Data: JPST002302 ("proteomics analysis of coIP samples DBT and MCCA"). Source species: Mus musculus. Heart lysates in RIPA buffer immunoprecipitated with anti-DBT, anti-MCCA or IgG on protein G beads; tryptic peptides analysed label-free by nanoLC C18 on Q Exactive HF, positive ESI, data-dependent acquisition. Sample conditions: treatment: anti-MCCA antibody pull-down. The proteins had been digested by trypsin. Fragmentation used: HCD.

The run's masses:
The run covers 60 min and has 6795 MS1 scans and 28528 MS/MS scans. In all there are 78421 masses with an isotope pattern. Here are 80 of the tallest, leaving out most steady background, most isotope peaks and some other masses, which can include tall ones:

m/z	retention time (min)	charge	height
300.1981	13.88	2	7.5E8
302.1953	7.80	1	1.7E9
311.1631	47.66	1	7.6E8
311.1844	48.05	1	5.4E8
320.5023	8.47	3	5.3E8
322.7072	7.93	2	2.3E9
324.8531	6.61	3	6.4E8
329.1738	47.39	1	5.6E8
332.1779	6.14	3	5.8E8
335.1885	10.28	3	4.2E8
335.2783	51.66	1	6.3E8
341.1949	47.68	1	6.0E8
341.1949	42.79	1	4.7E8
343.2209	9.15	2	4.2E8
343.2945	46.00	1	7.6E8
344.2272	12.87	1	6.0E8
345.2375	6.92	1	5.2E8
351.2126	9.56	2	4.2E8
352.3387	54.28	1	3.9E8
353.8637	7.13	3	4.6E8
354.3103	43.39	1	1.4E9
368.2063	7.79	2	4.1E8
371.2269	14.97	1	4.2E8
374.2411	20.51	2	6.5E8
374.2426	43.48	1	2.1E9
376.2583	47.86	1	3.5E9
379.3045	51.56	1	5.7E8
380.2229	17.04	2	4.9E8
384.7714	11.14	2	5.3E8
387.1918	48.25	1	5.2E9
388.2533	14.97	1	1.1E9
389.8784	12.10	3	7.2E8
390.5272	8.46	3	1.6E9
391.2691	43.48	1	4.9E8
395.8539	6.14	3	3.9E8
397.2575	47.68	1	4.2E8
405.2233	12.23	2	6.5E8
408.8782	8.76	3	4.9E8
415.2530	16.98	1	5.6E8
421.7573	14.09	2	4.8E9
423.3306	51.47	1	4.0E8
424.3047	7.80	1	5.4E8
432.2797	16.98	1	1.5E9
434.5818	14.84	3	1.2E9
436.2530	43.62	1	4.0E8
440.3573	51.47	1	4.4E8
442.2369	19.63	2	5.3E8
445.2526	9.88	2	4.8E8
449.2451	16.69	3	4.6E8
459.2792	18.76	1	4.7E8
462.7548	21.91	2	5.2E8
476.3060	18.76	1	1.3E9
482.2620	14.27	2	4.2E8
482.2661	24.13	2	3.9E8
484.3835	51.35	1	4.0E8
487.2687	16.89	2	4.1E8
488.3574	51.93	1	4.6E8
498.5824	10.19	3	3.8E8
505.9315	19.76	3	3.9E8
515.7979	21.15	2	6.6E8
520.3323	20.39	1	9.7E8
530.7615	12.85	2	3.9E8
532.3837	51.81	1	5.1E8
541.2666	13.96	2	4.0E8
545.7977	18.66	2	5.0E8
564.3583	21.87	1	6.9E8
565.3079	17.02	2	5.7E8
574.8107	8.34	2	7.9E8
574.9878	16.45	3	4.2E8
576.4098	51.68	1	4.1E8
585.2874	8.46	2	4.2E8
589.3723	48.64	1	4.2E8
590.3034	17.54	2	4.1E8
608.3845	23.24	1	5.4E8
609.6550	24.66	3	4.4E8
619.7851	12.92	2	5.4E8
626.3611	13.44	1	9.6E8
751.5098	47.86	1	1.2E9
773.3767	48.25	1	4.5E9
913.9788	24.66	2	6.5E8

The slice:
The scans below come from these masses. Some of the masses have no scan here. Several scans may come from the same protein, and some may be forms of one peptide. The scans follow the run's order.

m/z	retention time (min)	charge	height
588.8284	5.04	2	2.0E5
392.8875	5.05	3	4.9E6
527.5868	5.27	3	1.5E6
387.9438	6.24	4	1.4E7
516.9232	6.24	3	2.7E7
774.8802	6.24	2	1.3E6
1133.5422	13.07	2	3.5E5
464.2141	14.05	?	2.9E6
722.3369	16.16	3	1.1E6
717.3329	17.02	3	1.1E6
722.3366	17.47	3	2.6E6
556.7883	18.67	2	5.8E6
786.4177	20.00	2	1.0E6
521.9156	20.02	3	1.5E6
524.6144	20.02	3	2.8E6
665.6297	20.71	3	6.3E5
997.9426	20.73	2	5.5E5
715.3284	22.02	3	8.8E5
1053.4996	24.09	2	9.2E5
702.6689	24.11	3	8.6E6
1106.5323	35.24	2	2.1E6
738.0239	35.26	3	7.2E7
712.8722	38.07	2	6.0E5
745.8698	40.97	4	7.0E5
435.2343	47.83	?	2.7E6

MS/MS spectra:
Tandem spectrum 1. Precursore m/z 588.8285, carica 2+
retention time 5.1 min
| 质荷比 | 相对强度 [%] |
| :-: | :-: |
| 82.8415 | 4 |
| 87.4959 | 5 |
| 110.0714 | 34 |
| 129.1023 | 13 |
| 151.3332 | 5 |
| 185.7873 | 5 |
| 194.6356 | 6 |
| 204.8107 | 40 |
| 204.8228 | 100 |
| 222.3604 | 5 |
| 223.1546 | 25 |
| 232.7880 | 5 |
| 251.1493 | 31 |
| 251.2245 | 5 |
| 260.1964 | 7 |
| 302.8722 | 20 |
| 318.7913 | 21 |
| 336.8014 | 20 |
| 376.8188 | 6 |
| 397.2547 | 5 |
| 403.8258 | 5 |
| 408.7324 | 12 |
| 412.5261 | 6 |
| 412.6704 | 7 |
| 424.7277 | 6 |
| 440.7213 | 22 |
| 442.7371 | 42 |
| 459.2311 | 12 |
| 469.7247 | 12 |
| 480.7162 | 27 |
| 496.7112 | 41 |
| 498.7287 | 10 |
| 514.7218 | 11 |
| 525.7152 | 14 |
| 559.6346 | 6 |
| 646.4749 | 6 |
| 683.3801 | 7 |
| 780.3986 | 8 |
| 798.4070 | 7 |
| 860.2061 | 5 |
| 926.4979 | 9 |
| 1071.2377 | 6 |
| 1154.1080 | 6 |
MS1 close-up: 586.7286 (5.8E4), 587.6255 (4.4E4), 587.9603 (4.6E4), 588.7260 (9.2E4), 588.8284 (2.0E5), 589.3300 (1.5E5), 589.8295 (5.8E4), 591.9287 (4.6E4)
Peaks accounted for: 260.1964 = y2; 397.2547 = y3; 683.3801 = y6; 798.4070 = y7; 926.4979 = y8; 251.1493 = b2; 780.3986 = b7; 459.2311 = b8(2+); 129.1023 = y1-H2O; 223.1546 = a2; 110.0714 = immonium H
What it could be:
#1 HLKN(deam)SQAHLK (probable)

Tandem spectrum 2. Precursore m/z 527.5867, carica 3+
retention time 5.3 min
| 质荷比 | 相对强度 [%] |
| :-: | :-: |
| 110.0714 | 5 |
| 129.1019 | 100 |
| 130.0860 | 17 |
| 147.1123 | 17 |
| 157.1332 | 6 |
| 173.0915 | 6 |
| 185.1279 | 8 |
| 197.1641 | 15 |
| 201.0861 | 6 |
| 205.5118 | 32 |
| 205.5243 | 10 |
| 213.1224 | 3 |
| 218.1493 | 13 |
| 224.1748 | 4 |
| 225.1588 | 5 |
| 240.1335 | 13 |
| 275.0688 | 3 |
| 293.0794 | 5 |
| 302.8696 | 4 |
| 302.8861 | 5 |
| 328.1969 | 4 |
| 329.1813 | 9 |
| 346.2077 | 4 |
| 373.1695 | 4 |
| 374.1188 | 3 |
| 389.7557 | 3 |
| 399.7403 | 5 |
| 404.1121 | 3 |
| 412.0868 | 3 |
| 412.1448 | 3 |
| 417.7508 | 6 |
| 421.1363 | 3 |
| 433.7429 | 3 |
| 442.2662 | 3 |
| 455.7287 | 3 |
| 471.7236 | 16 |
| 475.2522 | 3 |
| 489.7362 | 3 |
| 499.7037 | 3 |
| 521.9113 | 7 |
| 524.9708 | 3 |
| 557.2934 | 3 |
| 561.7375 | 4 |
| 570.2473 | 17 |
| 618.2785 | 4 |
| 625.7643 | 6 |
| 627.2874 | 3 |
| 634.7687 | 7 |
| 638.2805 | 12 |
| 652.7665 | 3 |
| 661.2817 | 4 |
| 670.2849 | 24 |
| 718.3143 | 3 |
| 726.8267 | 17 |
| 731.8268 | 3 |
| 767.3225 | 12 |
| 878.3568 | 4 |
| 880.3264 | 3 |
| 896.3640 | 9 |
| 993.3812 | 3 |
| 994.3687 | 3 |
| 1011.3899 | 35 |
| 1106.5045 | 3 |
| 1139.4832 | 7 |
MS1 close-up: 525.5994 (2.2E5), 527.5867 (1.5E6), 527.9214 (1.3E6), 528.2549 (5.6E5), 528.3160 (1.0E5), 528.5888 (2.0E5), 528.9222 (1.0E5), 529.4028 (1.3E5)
Peaks accounted for: 147.1123 = y1; 218.1493 = y2; 346.2077 = y3; 475.2522 = y4; 638.2805 = y5; 767.3225 = y6; 896.3640 = y7; 1011.3899 = y8; 1139.4832 = y9; 570.2473 = y9(2+); 634.7687 = y10(2+); 670.2849 = y11(2+); 726.8267 = y12(2+); 442.2662 = b4; 1106.5045 = b9; 618.2785 = b10(2+); 129.1019 = y1-H2O; 130.0860 = y1-NH3; 328.1969 = y3-H2O; 329.1813 = y3-NH3; 878.3568 = y7-H2O; 993.3812 = y8-H2O; 994.3687 = y8-NH3; 561.7375 = y9-NH3(2+); 625.7643 = y10-H2O(2+); 661.2817 = y11-H2O(2+); 718.3143 = y12-NH3(2+); 224.1748 = b2-H2O; 225.1588 = b2-NH3; 213.1224 = b4-NH3(2+); 521.9113 = precursor-NH3(3+); 157.1332 = LA-CO internal; 173.0915 = AE-CO internal; 185.1279 = LA internal; 201.0861 = AE internal; 275.0688 = EM(diox)-H2O internal; 293.0794 = EM(diox) internal; 373.1695 = EKD internal; 374.1188 = DEE internal; 421.1363 = M(diox)EQ internal
What it could be:
#1 KLAEKDEEM(diox)EQAK (probable)

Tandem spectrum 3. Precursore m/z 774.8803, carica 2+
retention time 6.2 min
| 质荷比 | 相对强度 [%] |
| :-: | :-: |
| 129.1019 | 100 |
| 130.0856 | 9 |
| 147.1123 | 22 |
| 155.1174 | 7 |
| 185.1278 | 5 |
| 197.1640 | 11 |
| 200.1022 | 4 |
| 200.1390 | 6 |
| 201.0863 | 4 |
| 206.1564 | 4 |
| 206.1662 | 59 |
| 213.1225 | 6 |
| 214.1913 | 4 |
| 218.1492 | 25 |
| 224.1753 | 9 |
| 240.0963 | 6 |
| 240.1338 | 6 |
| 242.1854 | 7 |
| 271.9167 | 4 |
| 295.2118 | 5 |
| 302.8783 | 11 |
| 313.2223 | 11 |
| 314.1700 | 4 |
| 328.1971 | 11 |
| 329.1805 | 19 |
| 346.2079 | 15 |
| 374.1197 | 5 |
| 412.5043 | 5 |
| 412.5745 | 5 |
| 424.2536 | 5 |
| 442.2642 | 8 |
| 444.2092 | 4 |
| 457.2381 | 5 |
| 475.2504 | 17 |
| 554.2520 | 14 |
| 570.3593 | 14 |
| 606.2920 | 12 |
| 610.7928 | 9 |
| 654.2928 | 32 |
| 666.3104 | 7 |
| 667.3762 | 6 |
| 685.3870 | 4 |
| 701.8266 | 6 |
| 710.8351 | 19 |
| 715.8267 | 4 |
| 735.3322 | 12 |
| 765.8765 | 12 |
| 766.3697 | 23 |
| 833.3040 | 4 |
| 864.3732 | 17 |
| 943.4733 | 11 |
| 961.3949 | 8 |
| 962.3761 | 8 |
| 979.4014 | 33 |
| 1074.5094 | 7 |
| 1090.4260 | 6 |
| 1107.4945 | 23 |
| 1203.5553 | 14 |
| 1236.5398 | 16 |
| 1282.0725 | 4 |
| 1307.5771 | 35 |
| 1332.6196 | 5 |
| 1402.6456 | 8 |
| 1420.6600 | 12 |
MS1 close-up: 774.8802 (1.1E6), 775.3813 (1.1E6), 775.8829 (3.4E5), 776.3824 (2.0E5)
Compared with scan 2, this peptide measures about 31.99 Da lighter. Recurring here: that scan's b4, y1, y2, y3 and y4. Moved by the same mass: scan 2's b9 to 1074.5094, y5 to 606.2920, y6 to 735.3322, y7 to 864.3732, y8 to 979.4014.
Peaks accounted for: 147.1123 = y1; 218.1492 = y2; 346.2079 = y3; 475.2504 = y4; 606.2920 = y5; 735.3322 = y6; 864.3732 = y7; 979.4014 = y8; 1107.4945 = y9; 554.2520 = y9(2+); 1236.5398 = y10; 1307.5771 = y11; 654.2928 = y11(2+); 1420.6600 = y12; 710.8351 = y12(2+); 242.1854 = b2; 313.2223 = b3; 442.2642 = b4; 570.3593 = b5; 685.3870 = b6; 943.4733 = b8; 1074.5094 = b9; 1203.5553 = b10; 666.3104 = b11(2+); 1402.6456 = b12; 701.8266 = b12(2+); 129.1019 = y1-H2O; 130.0856 = y1-NH3; 200.1390 = y2-H2O; 328.1971 = y3-H2O; 329.1805 = y3-NH3; 457.2381 = y4-H2O; 961.3949 = y8-H2O; 962.3761 = y8-NH3; 224.1753 = b2-H2O; 295.2118 = b3-H2O; 424.2536 = b4-H2O; 667.3762 = b6-H2O; 214.1913 = a2; 765.8765 = precursor-H2O(2+); 766.3697 = precursor-NH3(2+); 185.1278 = LA internal; 200.1022 = QA internal; 201.0863 = AE internal; 314.1700 = LAE internal; 374.1197 = DEE internal; 444.2092 = AEKD internal
What it could be:
#1 KLAEKDEEMEQAK (confident)

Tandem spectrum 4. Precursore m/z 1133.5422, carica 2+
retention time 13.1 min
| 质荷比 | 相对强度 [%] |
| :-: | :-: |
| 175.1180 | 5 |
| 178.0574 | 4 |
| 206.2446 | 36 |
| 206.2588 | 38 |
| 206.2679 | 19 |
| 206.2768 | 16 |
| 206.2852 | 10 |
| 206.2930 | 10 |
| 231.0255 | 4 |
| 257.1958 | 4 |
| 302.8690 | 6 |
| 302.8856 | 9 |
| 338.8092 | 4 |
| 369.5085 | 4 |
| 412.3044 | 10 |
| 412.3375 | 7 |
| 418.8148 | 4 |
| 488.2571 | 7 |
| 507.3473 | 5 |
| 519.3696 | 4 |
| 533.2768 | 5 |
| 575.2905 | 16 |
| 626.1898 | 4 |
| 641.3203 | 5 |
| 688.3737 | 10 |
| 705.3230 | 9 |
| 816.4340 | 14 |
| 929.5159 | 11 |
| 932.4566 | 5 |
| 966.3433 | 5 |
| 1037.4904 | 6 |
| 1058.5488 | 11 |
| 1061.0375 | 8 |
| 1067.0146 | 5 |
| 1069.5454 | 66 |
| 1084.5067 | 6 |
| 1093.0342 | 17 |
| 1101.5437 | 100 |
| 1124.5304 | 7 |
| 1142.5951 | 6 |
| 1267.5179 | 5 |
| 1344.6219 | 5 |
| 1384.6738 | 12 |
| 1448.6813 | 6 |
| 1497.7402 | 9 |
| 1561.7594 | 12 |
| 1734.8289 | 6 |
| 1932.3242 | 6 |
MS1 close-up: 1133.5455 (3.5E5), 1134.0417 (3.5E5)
Peaks accounted for: 175.1180 = y1; 488.2571 = y4; 575.2905 = y5; 688.3737 = y6; 816.4340 = y7; 929.5159 = y8; 1058.5488 = y9; 1448.6813 = y12; 1561.7594 = y13; 257.1958 = b2; 533.2768 = b4; 705.3230 = b6; 932.4566 = b8; 1384.6738 = y12-CH4SO; 641.3203 = b6-CH4SO; 1037.4904 = b18-H2O(2+); 1101.5437 = precursor-CH4SO(2+); 1124.5304 = precursor-H2O(2+)
What it could be:
#1 KKM(ox)EGDLNEM(ox)EIQLSQANR (confident)

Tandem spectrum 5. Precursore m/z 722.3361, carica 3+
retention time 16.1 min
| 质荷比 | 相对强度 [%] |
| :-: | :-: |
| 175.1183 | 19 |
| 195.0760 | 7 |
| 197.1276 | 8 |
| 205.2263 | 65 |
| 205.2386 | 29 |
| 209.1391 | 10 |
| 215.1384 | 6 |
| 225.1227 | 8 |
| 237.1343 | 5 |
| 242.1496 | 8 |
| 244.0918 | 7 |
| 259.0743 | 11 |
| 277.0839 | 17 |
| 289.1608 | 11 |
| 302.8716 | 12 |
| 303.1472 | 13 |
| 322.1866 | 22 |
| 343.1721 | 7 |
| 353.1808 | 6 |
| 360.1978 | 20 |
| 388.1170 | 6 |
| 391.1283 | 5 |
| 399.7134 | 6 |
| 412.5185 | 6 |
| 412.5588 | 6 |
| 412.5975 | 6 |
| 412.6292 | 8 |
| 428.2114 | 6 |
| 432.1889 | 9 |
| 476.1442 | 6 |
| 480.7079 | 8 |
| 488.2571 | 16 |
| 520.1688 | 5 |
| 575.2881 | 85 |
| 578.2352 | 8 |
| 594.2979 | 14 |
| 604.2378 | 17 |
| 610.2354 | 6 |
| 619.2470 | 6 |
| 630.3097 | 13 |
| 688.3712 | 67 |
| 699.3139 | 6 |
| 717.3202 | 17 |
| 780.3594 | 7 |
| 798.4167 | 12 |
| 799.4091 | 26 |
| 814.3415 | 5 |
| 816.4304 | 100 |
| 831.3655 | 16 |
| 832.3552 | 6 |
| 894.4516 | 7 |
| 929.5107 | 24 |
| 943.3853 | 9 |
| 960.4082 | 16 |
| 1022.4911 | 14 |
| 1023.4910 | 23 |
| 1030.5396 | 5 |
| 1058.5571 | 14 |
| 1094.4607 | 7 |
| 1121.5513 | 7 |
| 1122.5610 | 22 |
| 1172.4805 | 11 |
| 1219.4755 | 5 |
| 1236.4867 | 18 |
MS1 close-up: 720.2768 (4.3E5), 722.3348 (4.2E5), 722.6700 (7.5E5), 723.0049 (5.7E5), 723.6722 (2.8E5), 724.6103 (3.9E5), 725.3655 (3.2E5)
Against scan 4, this peptide measures about 101.08 Da lighter. Recurring here: that scan's y1, y4, y5, y6, y7, y8 and y9. Shifted by that mass: scan 4's b4 to 432.1889 (b3 here), b6 to 604.2378 (b5 here), b8 to 831.3655 (b7 here).
Peaks accounted for: 175.1183 = y1; 289.1608 = y2; 360.1978 = y3; 488.2571 = y4; 575.2881 = y5; 688.3712 = y6; 816.4304 = y7; 929.5107 = y8; 1058.5571 = y9; 303.1472 = b2; 432.1889 = b3; 604.2378 = b5; 717.3202 = b6; 831.3655 = b7; 960.4082 = b8; 480.7079 = b8(2+); 1236.4867 = b10; 343.1721 = y3-NH3; 798.4167 = y7-H2O; 799.4091 = y7-NH3; 399.7134 = y7-H2O(2+); 594.2979 = y10-H2O(2+); 699.3139 = b6-H2O; 814.3415 = b7-NH3; 943.3853 = b8-NH3; 1172.4805 = b10-CH4SO; 610.2354 = b10-NH3(2+); 242.1496 = IQ internal; 244.0918 = NE internal; 259.0743 = EM(ox)-H2O internal; 277.0839 = EM(ox) internal; 391.1283 = NEM(ox) internal; 520.1688 = NEM(ox)E internal
What it could be:
#1 (carb)-KMEGDLNEM(ox)EIQLSQANR (probable)

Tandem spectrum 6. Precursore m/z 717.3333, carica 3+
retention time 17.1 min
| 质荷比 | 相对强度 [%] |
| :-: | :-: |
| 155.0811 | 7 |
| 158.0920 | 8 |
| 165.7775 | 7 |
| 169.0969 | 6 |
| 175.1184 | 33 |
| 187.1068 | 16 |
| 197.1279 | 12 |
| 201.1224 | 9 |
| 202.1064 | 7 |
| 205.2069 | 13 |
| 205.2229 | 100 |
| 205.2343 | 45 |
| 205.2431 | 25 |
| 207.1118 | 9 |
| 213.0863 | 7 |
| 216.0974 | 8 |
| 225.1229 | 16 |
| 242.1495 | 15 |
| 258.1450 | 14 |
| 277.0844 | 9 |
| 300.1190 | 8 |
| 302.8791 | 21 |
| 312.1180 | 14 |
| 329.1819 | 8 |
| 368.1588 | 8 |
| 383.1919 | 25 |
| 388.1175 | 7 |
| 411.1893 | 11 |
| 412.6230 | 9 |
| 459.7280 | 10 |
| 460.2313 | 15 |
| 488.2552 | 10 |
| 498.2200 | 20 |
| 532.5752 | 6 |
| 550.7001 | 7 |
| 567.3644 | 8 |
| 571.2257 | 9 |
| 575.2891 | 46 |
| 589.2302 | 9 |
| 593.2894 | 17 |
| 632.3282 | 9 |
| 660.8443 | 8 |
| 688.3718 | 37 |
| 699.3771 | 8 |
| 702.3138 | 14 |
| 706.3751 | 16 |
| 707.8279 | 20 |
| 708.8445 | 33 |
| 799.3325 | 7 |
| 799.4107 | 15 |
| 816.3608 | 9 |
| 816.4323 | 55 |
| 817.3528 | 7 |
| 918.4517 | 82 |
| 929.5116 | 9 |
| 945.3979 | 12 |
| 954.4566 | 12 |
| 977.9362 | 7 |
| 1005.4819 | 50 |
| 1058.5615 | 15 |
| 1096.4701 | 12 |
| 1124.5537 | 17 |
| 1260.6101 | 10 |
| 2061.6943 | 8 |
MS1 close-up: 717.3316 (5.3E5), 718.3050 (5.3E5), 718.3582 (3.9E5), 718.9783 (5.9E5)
Against scan 5, the neutral mass is about 15.01 Da lighter. Shared peaks include that scan's y1, y4, y5, y6, y7, y8 and y9. Shifted by that mass: scan 5's b5 to 589.2302, b6 to 702.3138, b7 to 816.3608, b8 to 945.3979.
Peaks accounted for: 175.1184 = y1; 488.2552 = y4; 575.2891 = y5; 688.3718 = y6; 816.4323 = y7; 929.5116 = y8; 1058.5615 = y9; 589.2302 = b5; 702.3138 = b6; 816.3608 = b7; 945.3979 = b8; 158.0920 = y1-NH3; 799.4107 = y7-NH3; 571.2257 = b5-H2O; 799.3325 = b7-NH3; 329.1819 = QLS internal
What it could be:
#1 (fo)-KMEGDLNEM(ox)EIQLSQANR (likely)

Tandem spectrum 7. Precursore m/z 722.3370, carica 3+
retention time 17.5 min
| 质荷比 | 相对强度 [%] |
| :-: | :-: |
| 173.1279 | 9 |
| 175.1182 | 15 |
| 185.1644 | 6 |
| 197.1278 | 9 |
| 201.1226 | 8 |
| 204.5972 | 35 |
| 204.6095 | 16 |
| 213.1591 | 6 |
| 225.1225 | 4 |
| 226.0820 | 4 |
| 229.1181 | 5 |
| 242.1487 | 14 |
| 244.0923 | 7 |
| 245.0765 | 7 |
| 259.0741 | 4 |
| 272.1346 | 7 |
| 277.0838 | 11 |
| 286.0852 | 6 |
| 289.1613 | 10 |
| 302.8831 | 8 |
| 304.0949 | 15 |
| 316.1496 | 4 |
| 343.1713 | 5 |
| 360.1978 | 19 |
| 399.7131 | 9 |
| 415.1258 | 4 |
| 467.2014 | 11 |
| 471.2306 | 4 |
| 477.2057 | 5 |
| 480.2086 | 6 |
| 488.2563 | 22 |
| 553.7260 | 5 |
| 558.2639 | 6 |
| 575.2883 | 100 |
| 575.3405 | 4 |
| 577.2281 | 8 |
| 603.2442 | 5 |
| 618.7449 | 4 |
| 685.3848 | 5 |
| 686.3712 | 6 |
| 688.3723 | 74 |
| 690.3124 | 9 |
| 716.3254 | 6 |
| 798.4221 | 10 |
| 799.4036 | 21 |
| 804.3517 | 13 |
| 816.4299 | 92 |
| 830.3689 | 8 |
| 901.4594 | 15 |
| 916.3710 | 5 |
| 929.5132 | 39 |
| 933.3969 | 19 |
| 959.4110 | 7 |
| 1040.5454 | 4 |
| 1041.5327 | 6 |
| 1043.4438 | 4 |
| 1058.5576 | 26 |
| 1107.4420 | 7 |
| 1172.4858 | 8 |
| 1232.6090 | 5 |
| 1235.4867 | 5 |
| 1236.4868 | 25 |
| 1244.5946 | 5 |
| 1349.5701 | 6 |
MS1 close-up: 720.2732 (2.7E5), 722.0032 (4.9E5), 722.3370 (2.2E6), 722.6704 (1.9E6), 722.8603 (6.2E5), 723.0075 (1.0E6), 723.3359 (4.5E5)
Peaks accounted for: 175.1182 = y1; 289.1613 = y2; 360.1978 = y3; 488.2563 = y4; 575.2883 = y5; 688.3723 = y6; 816.4299 = y7; 929.5132 = y8; 1058.5576 = y9; 1107.4420 = b9; 1236.4868 = b10; 618.7449 = b10(2+); 1349.5701 = b11; 272.1346 = y2-NH3; 343.1713 = y3-NH3; 471.2306 = y4-NH3; 558.2639 = y5-NH3; 798.4221 = y7-H2O; 799.4036 = y7-NH3; 399.7131 = y7-H2O(2+); 1040.5454 = y9-H2O; 1041.5327 = y9-NH3; 1043.4438 = b9-CH4SO; 1172.4858 = b10-CH4SO; 830.3689 = b14-H2O(2+); 716.3254 = precursor-H2O(3+); 173.1279 = LS-CO internal; 201.1226 = LS internal; 226.0820 = NE-H2O internal; 229.1181 = DL internal; 242.1487 = IQ internal; 244.0923 = NE internal; 259.0741 = EM(ox)-H2O internal; 277.0838 = EM(ox) internal
What it could be:
#1 (carb)-KMEGDLNEM(ox)EIQLSQANR (possible)
#2 (carb)-KM(ox)EGDLNEMEIQLSQANR (unlikely)

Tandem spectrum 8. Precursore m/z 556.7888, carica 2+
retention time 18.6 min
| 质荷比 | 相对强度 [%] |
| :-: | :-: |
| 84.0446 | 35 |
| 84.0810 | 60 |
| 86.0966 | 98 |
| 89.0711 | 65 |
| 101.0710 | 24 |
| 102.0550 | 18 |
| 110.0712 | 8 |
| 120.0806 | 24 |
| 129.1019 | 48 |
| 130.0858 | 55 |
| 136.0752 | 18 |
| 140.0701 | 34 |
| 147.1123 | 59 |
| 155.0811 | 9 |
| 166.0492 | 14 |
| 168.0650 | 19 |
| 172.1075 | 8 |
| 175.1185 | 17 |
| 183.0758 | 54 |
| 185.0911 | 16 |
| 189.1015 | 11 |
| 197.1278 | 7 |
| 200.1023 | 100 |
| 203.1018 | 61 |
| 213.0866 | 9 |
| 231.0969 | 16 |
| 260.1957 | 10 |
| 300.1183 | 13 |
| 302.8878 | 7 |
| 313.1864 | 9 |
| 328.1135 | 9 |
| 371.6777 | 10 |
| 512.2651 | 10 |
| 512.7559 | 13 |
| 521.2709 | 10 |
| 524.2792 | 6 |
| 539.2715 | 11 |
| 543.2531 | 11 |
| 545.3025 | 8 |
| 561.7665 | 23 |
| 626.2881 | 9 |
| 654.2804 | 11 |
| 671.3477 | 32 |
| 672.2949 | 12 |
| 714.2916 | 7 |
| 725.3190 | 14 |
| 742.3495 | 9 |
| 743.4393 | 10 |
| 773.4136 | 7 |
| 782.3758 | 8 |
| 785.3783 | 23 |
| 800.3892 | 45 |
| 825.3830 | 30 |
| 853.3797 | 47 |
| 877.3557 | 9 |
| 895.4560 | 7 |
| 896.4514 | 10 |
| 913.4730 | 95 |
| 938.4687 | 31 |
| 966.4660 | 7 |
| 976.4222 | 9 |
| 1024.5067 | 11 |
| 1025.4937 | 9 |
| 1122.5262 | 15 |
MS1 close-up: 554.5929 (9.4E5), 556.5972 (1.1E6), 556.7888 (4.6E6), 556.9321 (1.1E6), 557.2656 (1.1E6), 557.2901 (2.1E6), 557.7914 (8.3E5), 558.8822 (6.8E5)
Peaks accounted for: no assignments
What it could be: none found

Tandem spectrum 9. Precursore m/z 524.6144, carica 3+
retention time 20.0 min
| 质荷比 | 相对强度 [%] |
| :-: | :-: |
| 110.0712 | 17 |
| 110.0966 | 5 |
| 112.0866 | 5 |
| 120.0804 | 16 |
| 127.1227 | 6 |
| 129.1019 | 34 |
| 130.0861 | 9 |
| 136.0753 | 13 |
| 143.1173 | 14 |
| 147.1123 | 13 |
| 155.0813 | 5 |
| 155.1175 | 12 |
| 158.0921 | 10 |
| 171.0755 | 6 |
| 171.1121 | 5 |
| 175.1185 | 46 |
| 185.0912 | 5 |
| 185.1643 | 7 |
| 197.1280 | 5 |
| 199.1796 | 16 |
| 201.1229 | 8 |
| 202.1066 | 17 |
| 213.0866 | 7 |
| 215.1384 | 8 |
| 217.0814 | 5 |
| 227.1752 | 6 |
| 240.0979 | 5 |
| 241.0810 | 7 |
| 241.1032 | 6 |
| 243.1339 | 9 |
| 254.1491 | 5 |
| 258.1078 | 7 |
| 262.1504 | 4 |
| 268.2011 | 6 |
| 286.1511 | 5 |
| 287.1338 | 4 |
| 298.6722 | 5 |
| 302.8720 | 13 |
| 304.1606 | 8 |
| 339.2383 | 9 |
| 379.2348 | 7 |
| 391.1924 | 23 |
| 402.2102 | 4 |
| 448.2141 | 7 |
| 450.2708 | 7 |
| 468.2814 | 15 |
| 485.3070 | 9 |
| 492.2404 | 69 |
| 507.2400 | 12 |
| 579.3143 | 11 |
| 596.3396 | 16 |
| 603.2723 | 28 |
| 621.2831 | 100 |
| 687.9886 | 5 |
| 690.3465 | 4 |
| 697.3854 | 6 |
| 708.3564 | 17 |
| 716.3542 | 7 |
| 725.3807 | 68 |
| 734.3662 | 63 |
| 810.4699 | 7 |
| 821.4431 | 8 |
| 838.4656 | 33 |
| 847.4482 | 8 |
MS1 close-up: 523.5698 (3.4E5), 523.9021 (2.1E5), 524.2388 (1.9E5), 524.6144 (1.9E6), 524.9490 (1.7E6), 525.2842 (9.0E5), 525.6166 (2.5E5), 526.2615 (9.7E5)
Peaks accounted for: 175.1185 = y1; 304.1606 = y2; 391.1924 = y3; 492.2404 = y4; 621.2831 = y5; 734.3662 = y6; 847.4482 = y7; 155.1175 = b1; 268.2011 = b2; 339.2383 = b3; 468.2814 = b4; 596.3396 = b5; 298.6722 = b5(2+); 725.3807 = b6; 838.4656 = b7; 158.0921 = y1-NH3; 286.1511 = y2-H2O; 287.1338 = y2-NH3; 603.2723 = y5-H2O; 716.3542 = y6-H2O; 450.2708 = b4-H2O; 579.3143 = b5-NH3; 708.3564 = b6-NH3; 821.4431 = b7-NH3; 127.1227 = a1; 697.3854 = a6; 810.4699 = a7; 199.1796 = LI-CO internal; 215.1384 = EL-CO internal; 217.0814 = SE internal; 227.1752 = LI internal; 240.0979 = EQ-H2O internal; 243.1339 = EL internal; 258.1078 = EQ internal; 112.0866 = immonium R-NH3
What it could be:
#1 (+26)-KLAEQELIETSER (probable)

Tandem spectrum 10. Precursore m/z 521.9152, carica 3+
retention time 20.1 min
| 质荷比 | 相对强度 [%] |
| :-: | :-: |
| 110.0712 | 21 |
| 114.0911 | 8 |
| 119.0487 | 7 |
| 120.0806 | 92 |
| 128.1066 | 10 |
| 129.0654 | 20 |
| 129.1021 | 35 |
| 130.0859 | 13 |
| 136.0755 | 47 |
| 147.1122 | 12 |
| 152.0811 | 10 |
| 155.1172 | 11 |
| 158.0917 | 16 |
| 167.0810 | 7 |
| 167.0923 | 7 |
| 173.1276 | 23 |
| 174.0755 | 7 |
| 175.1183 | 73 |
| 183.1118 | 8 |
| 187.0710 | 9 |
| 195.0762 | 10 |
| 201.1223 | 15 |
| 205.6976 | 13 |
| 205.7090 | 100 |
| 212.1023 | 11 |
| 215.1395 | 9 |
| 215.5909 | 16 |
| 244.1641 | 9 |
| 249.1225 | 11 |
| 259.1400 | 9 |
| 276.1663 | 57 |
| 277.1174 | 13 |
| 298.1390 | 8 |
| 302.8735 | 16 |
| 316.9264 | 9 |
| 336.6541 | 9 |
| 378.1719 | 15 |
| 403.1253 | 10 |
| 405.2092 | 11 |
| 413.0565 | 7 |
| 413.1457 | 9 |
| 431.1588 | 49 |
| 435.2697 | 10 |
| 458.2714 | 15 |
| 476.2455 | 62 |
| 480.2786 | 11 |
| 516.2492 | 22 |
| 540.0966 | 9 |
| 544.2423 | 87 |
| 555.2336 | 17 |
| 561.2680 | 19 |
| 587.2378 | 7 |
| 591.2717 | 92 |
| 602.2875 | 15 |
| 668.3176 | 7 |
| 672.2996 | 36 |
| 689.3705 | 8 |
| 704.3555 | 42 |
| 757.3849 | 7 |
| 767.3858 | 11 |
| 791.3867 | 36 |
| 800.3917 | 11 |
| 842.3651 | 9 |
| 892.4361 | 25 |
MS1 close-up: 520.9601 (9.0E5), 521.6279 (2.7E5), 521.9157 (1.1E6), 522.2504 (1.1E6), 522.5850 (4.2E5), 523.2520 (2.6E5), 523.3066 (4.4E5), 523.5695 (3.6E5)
Peaks accounted for: 175.1183 = y1; 276.1663 = y2; 405.2092 = y3; 476.2455 = y4; 591.2717 = y5; 704.3555 = y6; 791.3867 = y7; 892.4361 = y8; 431.1588 = b4; 544.2423 = b5; 672.2996 = b6; 158.0917 = y1-NH3; 259.1400 = y2-NH3; 183.1118 = b2-CH4SO; 413.1457 = b4-H2O; 842.3651 = b8-H2O; 516.2492 = a5; 173.1276 = SL-CO internal; 187.0710 = DA internal; 201.1223 = SL internal; 298.1390 = D(-h2o)SL internal
What it could be:
#1 M(ox)VD(-h2o)SLQTSLDAETR (possible)
#2 M(ox)VDS(-h2o)LQTSLDAETR (possible)

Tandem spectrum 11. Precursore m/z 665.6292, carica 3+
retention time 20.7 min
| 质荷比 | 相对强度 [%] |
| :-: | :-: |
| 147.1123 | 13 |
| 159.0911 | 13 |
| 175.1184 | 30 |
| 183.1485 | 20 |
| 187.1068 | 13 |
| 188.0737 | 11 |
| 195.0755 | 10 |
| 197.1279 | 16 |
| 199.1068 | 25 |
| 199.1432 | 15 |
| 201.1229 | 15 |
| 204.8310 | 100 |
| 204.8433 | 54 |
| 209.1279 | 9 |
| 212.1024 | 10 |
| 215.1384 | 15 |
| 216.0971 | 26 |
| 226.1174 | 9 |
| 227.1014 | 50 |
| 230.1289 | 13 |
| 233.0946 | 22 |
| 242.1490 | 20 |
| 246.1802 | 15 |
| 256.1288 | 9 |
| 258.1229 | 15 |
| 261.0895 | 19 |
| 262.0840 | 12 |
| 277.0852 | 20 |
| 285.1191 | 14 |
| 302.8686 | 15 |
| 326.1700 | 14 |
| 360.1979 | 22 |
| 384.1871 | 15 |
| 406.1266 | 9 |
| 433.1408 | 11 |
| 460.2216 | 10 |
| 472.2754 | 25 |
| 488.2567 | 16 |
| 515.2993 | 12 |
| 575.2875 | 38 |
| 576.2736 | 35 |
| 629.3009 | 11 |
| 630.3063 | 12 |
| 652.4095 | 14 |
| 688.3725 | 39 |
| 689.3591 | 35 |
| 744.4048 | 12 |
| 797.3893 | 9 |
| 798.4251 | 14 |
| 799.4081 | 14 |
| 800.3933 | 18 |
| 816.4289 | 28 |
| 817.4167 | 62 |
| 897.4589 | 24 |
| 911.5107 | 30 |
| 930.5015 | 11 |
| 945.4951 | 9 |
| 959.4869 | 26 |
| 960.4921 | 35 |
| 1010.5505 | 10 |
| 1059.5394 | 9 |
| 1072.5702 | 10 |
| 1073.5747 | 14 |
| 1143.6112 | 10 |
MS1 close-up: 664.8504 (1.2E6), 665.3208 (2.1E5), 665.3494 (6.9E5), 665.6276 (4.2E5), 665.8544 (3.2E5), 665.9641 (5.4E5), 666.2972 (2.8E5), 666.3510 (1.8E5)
Against scan 4, the neutral mass is about 271.20 Da lighter. Recurring here: that scan's y1, y4, y5 and y6.
Peaks accounted for: 175.1184 = y1; 360.1979 = y3; 488.2567 = y4; 575.2875 = y5; 688.3725 = y6; 817.4167 = y7; 930.5015 = y8; 1059.5394 = y9; 261.0895 = b2; 433.1408 = b4; 799.4081 = y7-H2O; 800.3933 = y7-NH3; 233.0946 = a2; 406.1266 = EM(ox)E internal
What it could be:
#1 MEGDLNEM(ox)EIQ(deam)LSQANR (probable)

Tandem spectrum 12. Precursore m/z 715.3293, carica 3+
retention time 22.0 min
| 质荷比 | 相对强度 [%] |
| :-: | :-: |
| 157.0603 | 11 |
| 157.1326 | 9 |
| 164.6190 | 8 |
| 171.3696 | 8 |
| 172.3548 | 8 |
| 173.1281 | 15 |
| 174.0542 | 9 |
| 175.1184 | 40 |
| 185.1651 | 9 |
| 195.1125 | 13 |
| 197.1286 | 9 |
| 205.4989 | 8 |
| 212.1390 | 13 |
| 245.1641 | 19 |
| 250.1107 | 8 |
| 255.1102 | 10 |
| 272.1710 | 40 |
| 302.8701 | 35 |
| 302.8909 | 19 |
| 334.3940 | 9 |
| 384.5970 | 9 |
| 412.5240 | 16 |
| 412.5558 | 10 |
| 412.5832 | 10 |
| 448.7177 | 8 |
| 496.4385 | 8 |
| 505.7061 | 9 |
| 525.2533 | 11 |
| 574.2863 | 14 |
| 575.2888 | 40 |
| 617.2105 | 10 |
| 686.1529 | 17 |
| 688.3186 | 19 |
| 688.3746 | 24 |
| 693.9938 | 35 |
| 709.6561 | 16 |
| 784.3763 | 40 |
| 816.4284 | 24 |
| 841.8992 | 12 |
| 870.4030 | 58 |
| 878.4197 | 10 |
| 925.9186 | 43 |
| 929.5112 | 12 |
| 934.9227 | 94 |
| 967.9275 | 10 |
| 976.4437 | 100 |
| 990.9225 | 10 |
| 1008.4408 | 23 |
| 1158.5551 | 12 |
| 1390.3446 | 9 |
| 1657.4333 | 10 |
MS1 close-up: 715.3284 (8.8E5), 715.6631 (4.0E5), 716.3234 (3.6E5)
Relative to scan 5, the neutral mass is about 21.02 Da lighter. Shared peaks include that scan's y1, y5, y6, y7 and y8.
Peaks accounted for: 175.1184 = y1; 575.2888 = y5; 688.3746 = y6; 816.4284 = y7; 929.5112 = y8; 784.3763 = y13(2+); 841.8992 = y14(2+); 870.4030 = y15(2+); 934.9227 = y16(2+); 1008.4408 = y17(2+); 925.9186 = y16-H2O(2+); 976.4437 = y17-CH4SO(2+); 212.1390 = b2-CH4SO; 693.9938 = precursor-CH4SO(3+); 709.6561 = precursor-NH3(3+)
What it could be:
#1 KM(ox)EGDLNEMEIQLSQANR and a sodium ion in place of a proton (+21.982 Da), position not fixed by the fragments (possible)
#2 KMEGDLNEM(ox)EIQLSQANR with a sodium ion in place of a proton (+21.982 Da); the site is not settled (unlikely)

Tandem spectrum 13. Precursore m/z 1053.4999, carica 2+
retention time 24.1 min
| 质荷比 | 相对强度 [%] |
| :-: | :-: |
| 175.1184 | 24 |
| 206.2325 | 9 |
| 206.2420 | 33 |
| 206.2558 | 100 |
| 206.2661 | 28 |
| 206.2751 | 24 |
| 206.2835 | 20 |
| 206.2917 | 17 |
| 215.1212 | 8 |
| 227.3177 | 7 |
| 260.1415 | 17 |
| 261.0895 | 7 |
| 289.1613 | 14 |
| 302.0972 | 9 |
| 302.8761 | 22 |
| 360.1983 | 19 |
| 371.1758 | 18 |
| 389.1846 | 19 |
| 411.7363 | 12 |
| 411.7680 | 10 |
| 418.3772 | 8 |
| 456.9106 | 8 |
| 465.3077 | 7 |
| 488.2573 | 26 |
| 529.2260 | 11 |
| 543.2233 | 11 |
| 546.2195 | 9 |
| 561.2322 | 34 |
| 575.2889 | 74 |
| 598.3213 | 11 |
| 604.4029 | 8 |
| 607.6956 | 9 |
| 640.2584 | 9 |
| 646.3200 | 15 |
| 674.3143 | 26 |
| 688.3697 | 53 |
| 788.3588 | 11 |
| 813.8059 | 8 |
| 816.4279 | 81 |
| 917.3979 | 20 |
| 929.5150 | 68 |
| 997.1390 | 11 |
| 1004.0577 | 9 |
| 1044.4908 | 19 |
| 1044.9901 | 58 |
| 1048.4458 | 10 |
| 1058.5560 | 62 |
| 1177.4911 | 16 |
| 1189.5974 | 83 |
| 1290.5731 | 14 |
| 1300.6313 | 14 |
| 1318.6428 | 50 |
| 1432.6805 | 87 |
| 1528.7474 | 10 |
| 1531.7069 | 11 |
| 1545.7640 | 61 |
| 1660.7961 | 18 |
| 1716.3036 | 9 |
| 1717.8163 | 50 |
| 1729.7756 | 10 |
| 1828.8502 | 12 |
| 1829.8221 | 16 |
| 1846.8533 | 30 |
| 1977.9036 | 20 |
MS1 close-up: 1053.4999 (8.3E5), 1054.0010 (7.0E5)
Relative to scan 5, the neutral mass is about 59.00 Da lighter. Recurring here: that scan's y2, y3, y4, y5, y6, y7, y8 and y9. Moved by the same mass: scan 5's b10 to 1177.4911.
Peaks accounted for: 175.1184 = y1; 289.1613 = y2; 360.1983 = y3; 488.2573 = y4; 575.2889 = y5; 688.3697 = y6; 816.4279 = y7; 929.5150 = y8; 1058.5560 = y9; 1189.5974 = y10; 1318.6428 = y11; 1432.6805 = y12; 1545.7640 = y13; 1660.7961 = y14; 1717.8163 = y15; 1846.8533 = y16; 1977.9036 = y17; 260.1415 = b2; 389.1846 = b3; 561.2322 = b5; 674.3143 = b6; 788.3588 = b7; 917.3979 = b8; 1048.4458 = b9; 1177.4911 = b10; 1290.5731 = b11; 1531.7069 = b13; 1300.6313 = y11-H2O; 1528.7474 = y13-NH3; 1828.8502 = y16-H2O; 1829.8221 = y16-NH3; 371.1758 = b3-H2O; 543.2233 = b5-H2O; 1729.7756 = b15-NH3; 646.3200 = a6; 1044.4908 = precursor-H2O(2+); 1044.9901 = precursor-NH3(2+); 261.0895 = ME internal; 302.0972 = EGD internal
What it could be:
#1 KMEGDLNEMEIQLSQANR (confident)

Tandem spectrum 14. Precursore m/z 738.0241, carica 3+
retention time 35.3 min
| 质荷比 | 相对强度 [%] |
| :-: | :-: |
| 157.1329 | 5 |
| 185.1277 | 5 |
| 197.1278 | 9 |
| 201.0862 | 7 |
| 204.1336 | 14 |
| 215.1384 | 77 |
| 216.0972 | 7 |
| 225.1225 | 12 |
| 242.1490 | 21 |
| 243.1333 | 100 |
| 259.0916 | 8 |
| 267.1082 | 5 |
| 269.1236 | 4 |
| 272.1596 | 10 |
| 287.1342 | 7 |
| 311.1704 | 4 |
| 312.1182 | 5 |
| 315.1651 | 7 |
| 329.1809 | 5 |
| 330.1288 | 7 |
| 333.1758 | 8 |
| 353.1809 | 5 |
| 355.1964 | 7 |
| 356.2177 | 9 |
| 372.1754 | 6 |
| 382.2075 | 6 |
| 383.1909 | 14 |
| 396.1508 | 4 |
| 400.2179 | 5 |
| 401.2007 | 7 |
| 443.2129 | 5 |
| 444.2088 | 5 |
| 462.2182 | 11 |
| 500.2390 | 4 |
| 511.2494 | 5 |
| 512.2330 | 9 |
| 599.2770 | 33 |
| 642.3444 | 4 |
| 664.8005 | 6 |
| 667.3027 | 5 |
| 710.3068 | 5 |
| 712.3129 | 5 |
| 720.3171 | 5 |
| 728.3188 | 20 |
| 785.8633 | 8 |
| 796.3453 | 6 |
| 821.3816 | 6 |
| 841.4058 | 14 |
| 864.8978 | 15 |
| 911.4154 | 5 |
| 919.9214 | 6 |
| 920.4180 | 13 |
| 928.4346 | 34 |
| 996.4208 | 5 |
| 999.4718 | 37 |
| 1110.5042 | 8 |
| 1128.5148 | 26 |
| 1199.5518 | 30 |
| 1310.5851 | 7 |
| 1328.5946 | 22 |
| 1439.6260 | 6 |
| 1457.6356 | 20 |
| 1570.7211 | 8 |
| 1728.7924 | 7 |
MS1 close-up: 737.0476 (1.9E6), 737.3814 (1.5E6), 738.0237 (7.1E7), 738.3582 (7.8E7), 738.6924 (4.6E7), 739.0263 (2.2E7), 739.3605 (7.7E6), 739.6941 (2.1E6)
Peaks accounted for: 204.1336 = y2; 333.1758 = y3; 462.2182 = y4; 599.2770 = y5; 728.3188 = y6; 841.4058 = y7; 928.4346 = y8; 999.4718 = y9; 500.2390 = y9(2+); 1128.5148 = y10; 1199.5518 = y11; 1328.5946 = y12; 664.8005 = y12(2+); 1457.6356 = y13; 1570.7211 = y14; 785.8633 = y14(2+); 821.3816 = y15(2+); 1728.7924 = y16; 864.8978 = y16(2+); 243.1333 = b2; 356.2177 = b3; 642.3444 = b6; 315.1651 = y3-H2O; 444.2088 = y4-H2O; 710.3068 = y6-H2O; 911.4154 = y8-NH3; 1110.5042 = y10-H2O; 1310.5851 = y12-H2O; 1439.6260 = y13-H2O; 720.3171 = y13-H2O(2+); 919.9214 = y17-H2O(2+); 920.4180 = y17-NH3(2+); 225.1225 = b2-H2O; 215.1384 = a2; 157.1329 = AL-CO internal; 185.1277 = AL internal; 201.0862 = EA internal; 216.0972 = QS internal; 242.1490 = LQ internal; 259.0916 = EE internal; 267.1082 = EH internal; 269.1236 = QSA-H2O internal; 272.1596 = SAL internal; 287.1342 = QSA internal; 311.1704 = LQS-H2O internal; 312.1182 = EEA-H2O internal; 329.1809 = LQS internal; 330.1288 = EEA internal; 372.1754 = LEE internal; 396.1508 = EHE internal; 400.2179 = LQSA internal; 401.2007 = SALE internal; 443.2129 = ALEE internal
What it could be:
#1 LELQSALEEAEASLEHEEGK (confident)

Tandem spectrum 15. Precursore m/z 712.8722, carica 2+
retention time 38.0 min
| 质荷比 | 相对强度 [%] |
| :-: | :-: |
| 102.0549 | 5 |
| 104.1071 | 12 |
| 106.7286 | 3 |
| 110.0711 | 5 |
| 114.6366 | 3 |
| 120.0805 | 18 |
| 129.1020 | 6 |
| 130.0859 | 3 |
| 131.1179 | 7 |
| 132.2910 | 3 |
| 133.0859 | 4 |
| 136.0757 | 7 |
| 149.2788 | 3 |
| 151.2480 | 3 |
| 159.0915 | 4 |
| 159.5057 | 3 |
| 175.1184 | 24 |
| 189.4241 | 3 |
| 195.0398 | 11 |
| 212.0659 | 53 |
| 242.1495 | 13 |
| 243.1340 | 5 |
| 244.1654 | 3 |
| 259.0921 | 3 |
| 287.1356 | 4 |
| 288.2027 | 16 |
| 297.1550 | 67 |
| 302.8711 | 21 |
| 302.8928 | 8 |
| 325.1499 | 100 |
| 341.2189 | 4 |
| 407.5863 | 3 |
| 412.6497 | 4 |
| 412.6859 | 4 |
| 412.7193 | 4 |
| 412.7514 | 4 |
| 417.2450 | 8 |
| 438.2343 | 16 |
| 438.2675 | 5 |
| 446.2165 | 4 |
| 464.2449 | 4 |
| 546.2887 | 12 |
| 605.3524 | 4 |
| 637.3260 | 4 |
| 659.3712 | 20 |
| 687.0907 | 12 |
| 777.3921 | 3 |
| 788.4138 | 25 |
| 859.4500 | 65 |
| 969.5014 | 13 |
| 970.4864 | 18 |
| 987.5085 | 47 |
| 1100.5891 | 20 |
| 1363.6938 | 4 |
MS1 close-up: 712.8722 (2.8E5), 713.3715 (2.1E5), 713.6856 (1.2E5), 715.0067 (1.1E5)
Peaks accounted for: 175.1184 = y1; 288.2027 = y2; 417.2450 = y3; 546.2887 = y4; 659.3712 = y5; 788.4138 = y6; 859.4500 = y7; 987.5085 = y8; 1100.5891 = y9; 212.0659 = b2; 325.1499 = b3; 438.2343 = b4; 637.3260 = b6; 969.5014 = y8-H2O; 970.4864 = y8-NH3; 195.0398 = b2-NH3; 297.1550 = a3; 242.1495 = LQ internal; 243.1340 = EL internal; 259.0921 = EE internal; 341.2189 = NLL internal; 102.0549 = immonium E
What it could be:
#1 N(-nh3)NLLQAELEELR (unlikely)
#2 NN(-nh3)LLQAELEELR (unlikely)

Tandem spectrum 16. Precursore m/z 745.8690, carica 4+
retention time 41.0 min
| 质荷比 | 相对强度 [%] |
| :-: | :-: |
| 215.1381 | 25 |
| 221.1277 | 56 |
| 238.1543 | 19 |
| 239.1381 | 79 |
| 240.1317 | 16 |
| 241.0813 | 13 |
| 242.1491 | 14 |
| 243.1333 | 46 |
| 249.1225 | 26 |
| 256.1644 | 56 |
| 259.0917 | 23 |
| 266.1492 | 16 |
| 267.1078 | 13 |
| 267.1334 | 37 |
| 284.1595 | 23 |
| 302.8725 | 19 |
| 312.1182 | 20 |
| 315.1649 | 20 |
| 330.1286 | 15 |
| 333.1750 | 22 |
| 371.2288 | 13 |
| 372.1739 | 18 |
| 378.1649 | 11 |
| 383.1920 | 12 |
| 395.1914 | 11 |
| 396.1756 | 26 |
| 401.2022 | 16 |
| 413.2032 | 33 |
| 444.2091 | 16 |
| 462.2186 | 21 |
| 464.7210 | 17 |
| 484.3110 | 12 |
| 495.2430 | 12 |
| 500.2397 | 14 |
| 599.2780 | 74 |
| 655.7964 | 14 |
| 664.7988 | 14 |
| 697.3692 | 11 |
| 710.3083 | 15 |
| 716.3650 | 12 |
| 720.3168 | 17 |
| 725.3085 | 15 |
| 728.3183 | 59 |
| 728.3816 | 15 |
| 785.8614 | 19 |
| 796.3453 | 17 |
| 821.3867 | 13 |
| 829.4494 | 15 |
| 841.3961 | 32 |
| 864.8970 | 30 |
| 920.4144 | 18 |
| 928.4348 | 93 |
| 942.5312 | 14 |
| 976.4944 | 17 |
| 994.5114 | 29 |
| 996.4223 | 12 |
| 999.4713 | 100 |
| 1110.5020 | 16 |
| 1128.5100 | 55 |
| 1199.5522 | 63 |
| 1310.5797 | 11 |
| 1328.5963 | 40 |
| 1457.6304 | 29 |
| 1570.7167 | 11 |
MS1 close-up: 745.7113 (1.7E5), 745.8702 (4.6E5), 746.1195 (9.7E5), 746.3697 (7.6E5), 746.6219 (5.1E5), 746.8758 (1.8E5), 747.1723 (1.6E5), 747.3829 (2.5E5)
Peaks accounted for: 333.1750 = y3; 462.2186 = y4; 599.2780 = y5; 728.3183 = y6; 841.3961 = y7; 928.4348 = y8; 464.7210 = y8(2+); 999.4713 = y9; 500.2397 = y9(2+); 1128.5100 = y10; 1199.5522 = y11; 1328.5963 = y12; 664.7988 = y12(2+); 1457.6304 = y13; 1570.7167 = y14; 785.8614 = y14(2+); 821.3867 = y15(2+); 864.8970 = y16(2+); 284.1595 = b2; 413.2032 = b3; 315.1649 = y3-H2O; 444.2091 = y4-H2O; 710.3083 = y6-H2O; 1110.5020 = y10-H2O; 1310.5797 = y12-H2O; 655.7964 = y12-H2O(2+); 720.3168 = y13-H2O(2+); 920.4144 = y17-NH3(2+); 266.1492 = b2-H2O; 267.1334 = b2-NH3; 395.1914 = b3-H2O; 396.1756 = b3-NH3; 495.2430 = b4-NH3; 994.5114 = b8-NH3; 697.3692 = b12-NH3(2+); 256.1644 = a2; 215.1381 = LE-CO internal; 241.0813 = EE-H2O internal; 242.1491 = LQ internal; 243.1333 = LE internal; 259.0917 = EE internal; 267.1078 = EH internal; 312.1182 = EEA-H2O internal; 330.1286 = EEA internal; 371.2288 = EKL internal; 372.1739 = LEE internal; 401.2022 = SALE internal; 484.3110 = KLEL internal
What it could be:
#1 (ac)-QLEVEKLELQSALEEAEASLEHEEGK (possible)

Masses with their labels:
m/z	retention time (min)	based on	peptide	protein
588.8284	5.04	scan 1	HLKN(deam)SQAHLK	Myh6
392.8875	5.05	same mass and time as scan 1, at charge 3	HLKN(deam)SQAHLK	Myh6
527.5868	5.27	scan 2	KLAEKDEEM(diox)EQAK	Myh6 (or a close relative)
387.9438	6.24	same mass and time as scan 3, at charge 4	KLAEKDEEMEQAK	Myh6 (or a close relative)
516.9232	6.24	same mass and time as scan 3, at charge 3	KLAEKDEEMEQAK	Myh6 (or a close relative)
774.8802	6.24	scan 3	KLAEKDEEMEQAK	Myh6 (or a close relative)
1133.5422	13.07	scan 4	KKM(ox)EGDLNEM(ox)EIQLSQANR	Myh6
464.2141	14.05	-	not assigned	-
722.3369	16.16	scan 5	(carb)-KMEGDLNEM(ox)EIQLSQANR	Myh6
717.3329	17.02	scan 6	(fo)-KMEGDLNEM(ox)EIQLSQANR (uncertain)	Myh6, if the peptide is right
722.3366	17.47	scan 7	(carb)-KMEGDLNEM(ox)EIQLSQANR (only a guess)	Myh6, if the peptide is right
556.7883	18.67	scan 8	not assigned	-
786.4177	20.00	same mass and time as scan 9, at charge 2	(+26)-KLAEQELIETSER	Myh6 (or a close relative)
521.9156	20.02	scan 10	M(ox)VD(-h2o)SLQTSLDAETR (site uncertain)	Myh6 (or a close relative)
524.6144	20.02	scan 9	(+26)-KLAEQELIETSER	Myh6 (or a close relative)
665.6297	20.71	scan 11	MEGDLNEM(ox)EIQ(deam)LSQANR	Myh6
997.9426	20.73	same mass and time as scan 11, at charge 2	MEGDLNEM(ox)EIQ(deam)LSQANR	Myh6
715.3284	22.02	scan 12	KM(ox)EGDLNEMEIQLSQANR with a sodium ion in place of a proton (+21.982 Da); the site is not settled (site uncertain)	Myh6
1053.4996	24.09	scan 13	KMEGDLNEMEIQLSQANR	Myh6
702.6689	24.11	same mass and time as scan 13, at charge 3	KMEGDLNEMEIQLSQANR	Myh6
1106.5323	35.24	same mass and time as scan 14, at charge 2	LELQSALEEAEASLEHEEGK	Myh6 (or a close relative)
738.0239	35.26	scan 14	LELQSALEEAEASLEHEEGK	Myh6 (or a close relative)
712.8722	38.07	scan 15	N(-nh3)NLLQAELEELR (only a guess)	Myh6 (or a close relative), if the peptide is right
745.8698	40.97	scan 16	(ac)-QLEVEKLELQSALEEAEASLEHEEGK (only a guess)	Myh6, if the peptide is right
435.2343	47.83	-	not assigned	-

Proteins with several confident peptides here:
- Scans 1, 2, 3, 4, 5, 9, 10, 11, 12, 13 and 14: 8 peptides of Myosin-6 (Myh6, Q02566). These scans cover residues 1540-1559, 1577-1589, 1595-1608, 1618-1636, 1644-1653 and 1702-1714 of its 1938 residues. 4 of the peptides could also come from a close relative. Scans 6, 7, 15 and 16 may belong here too.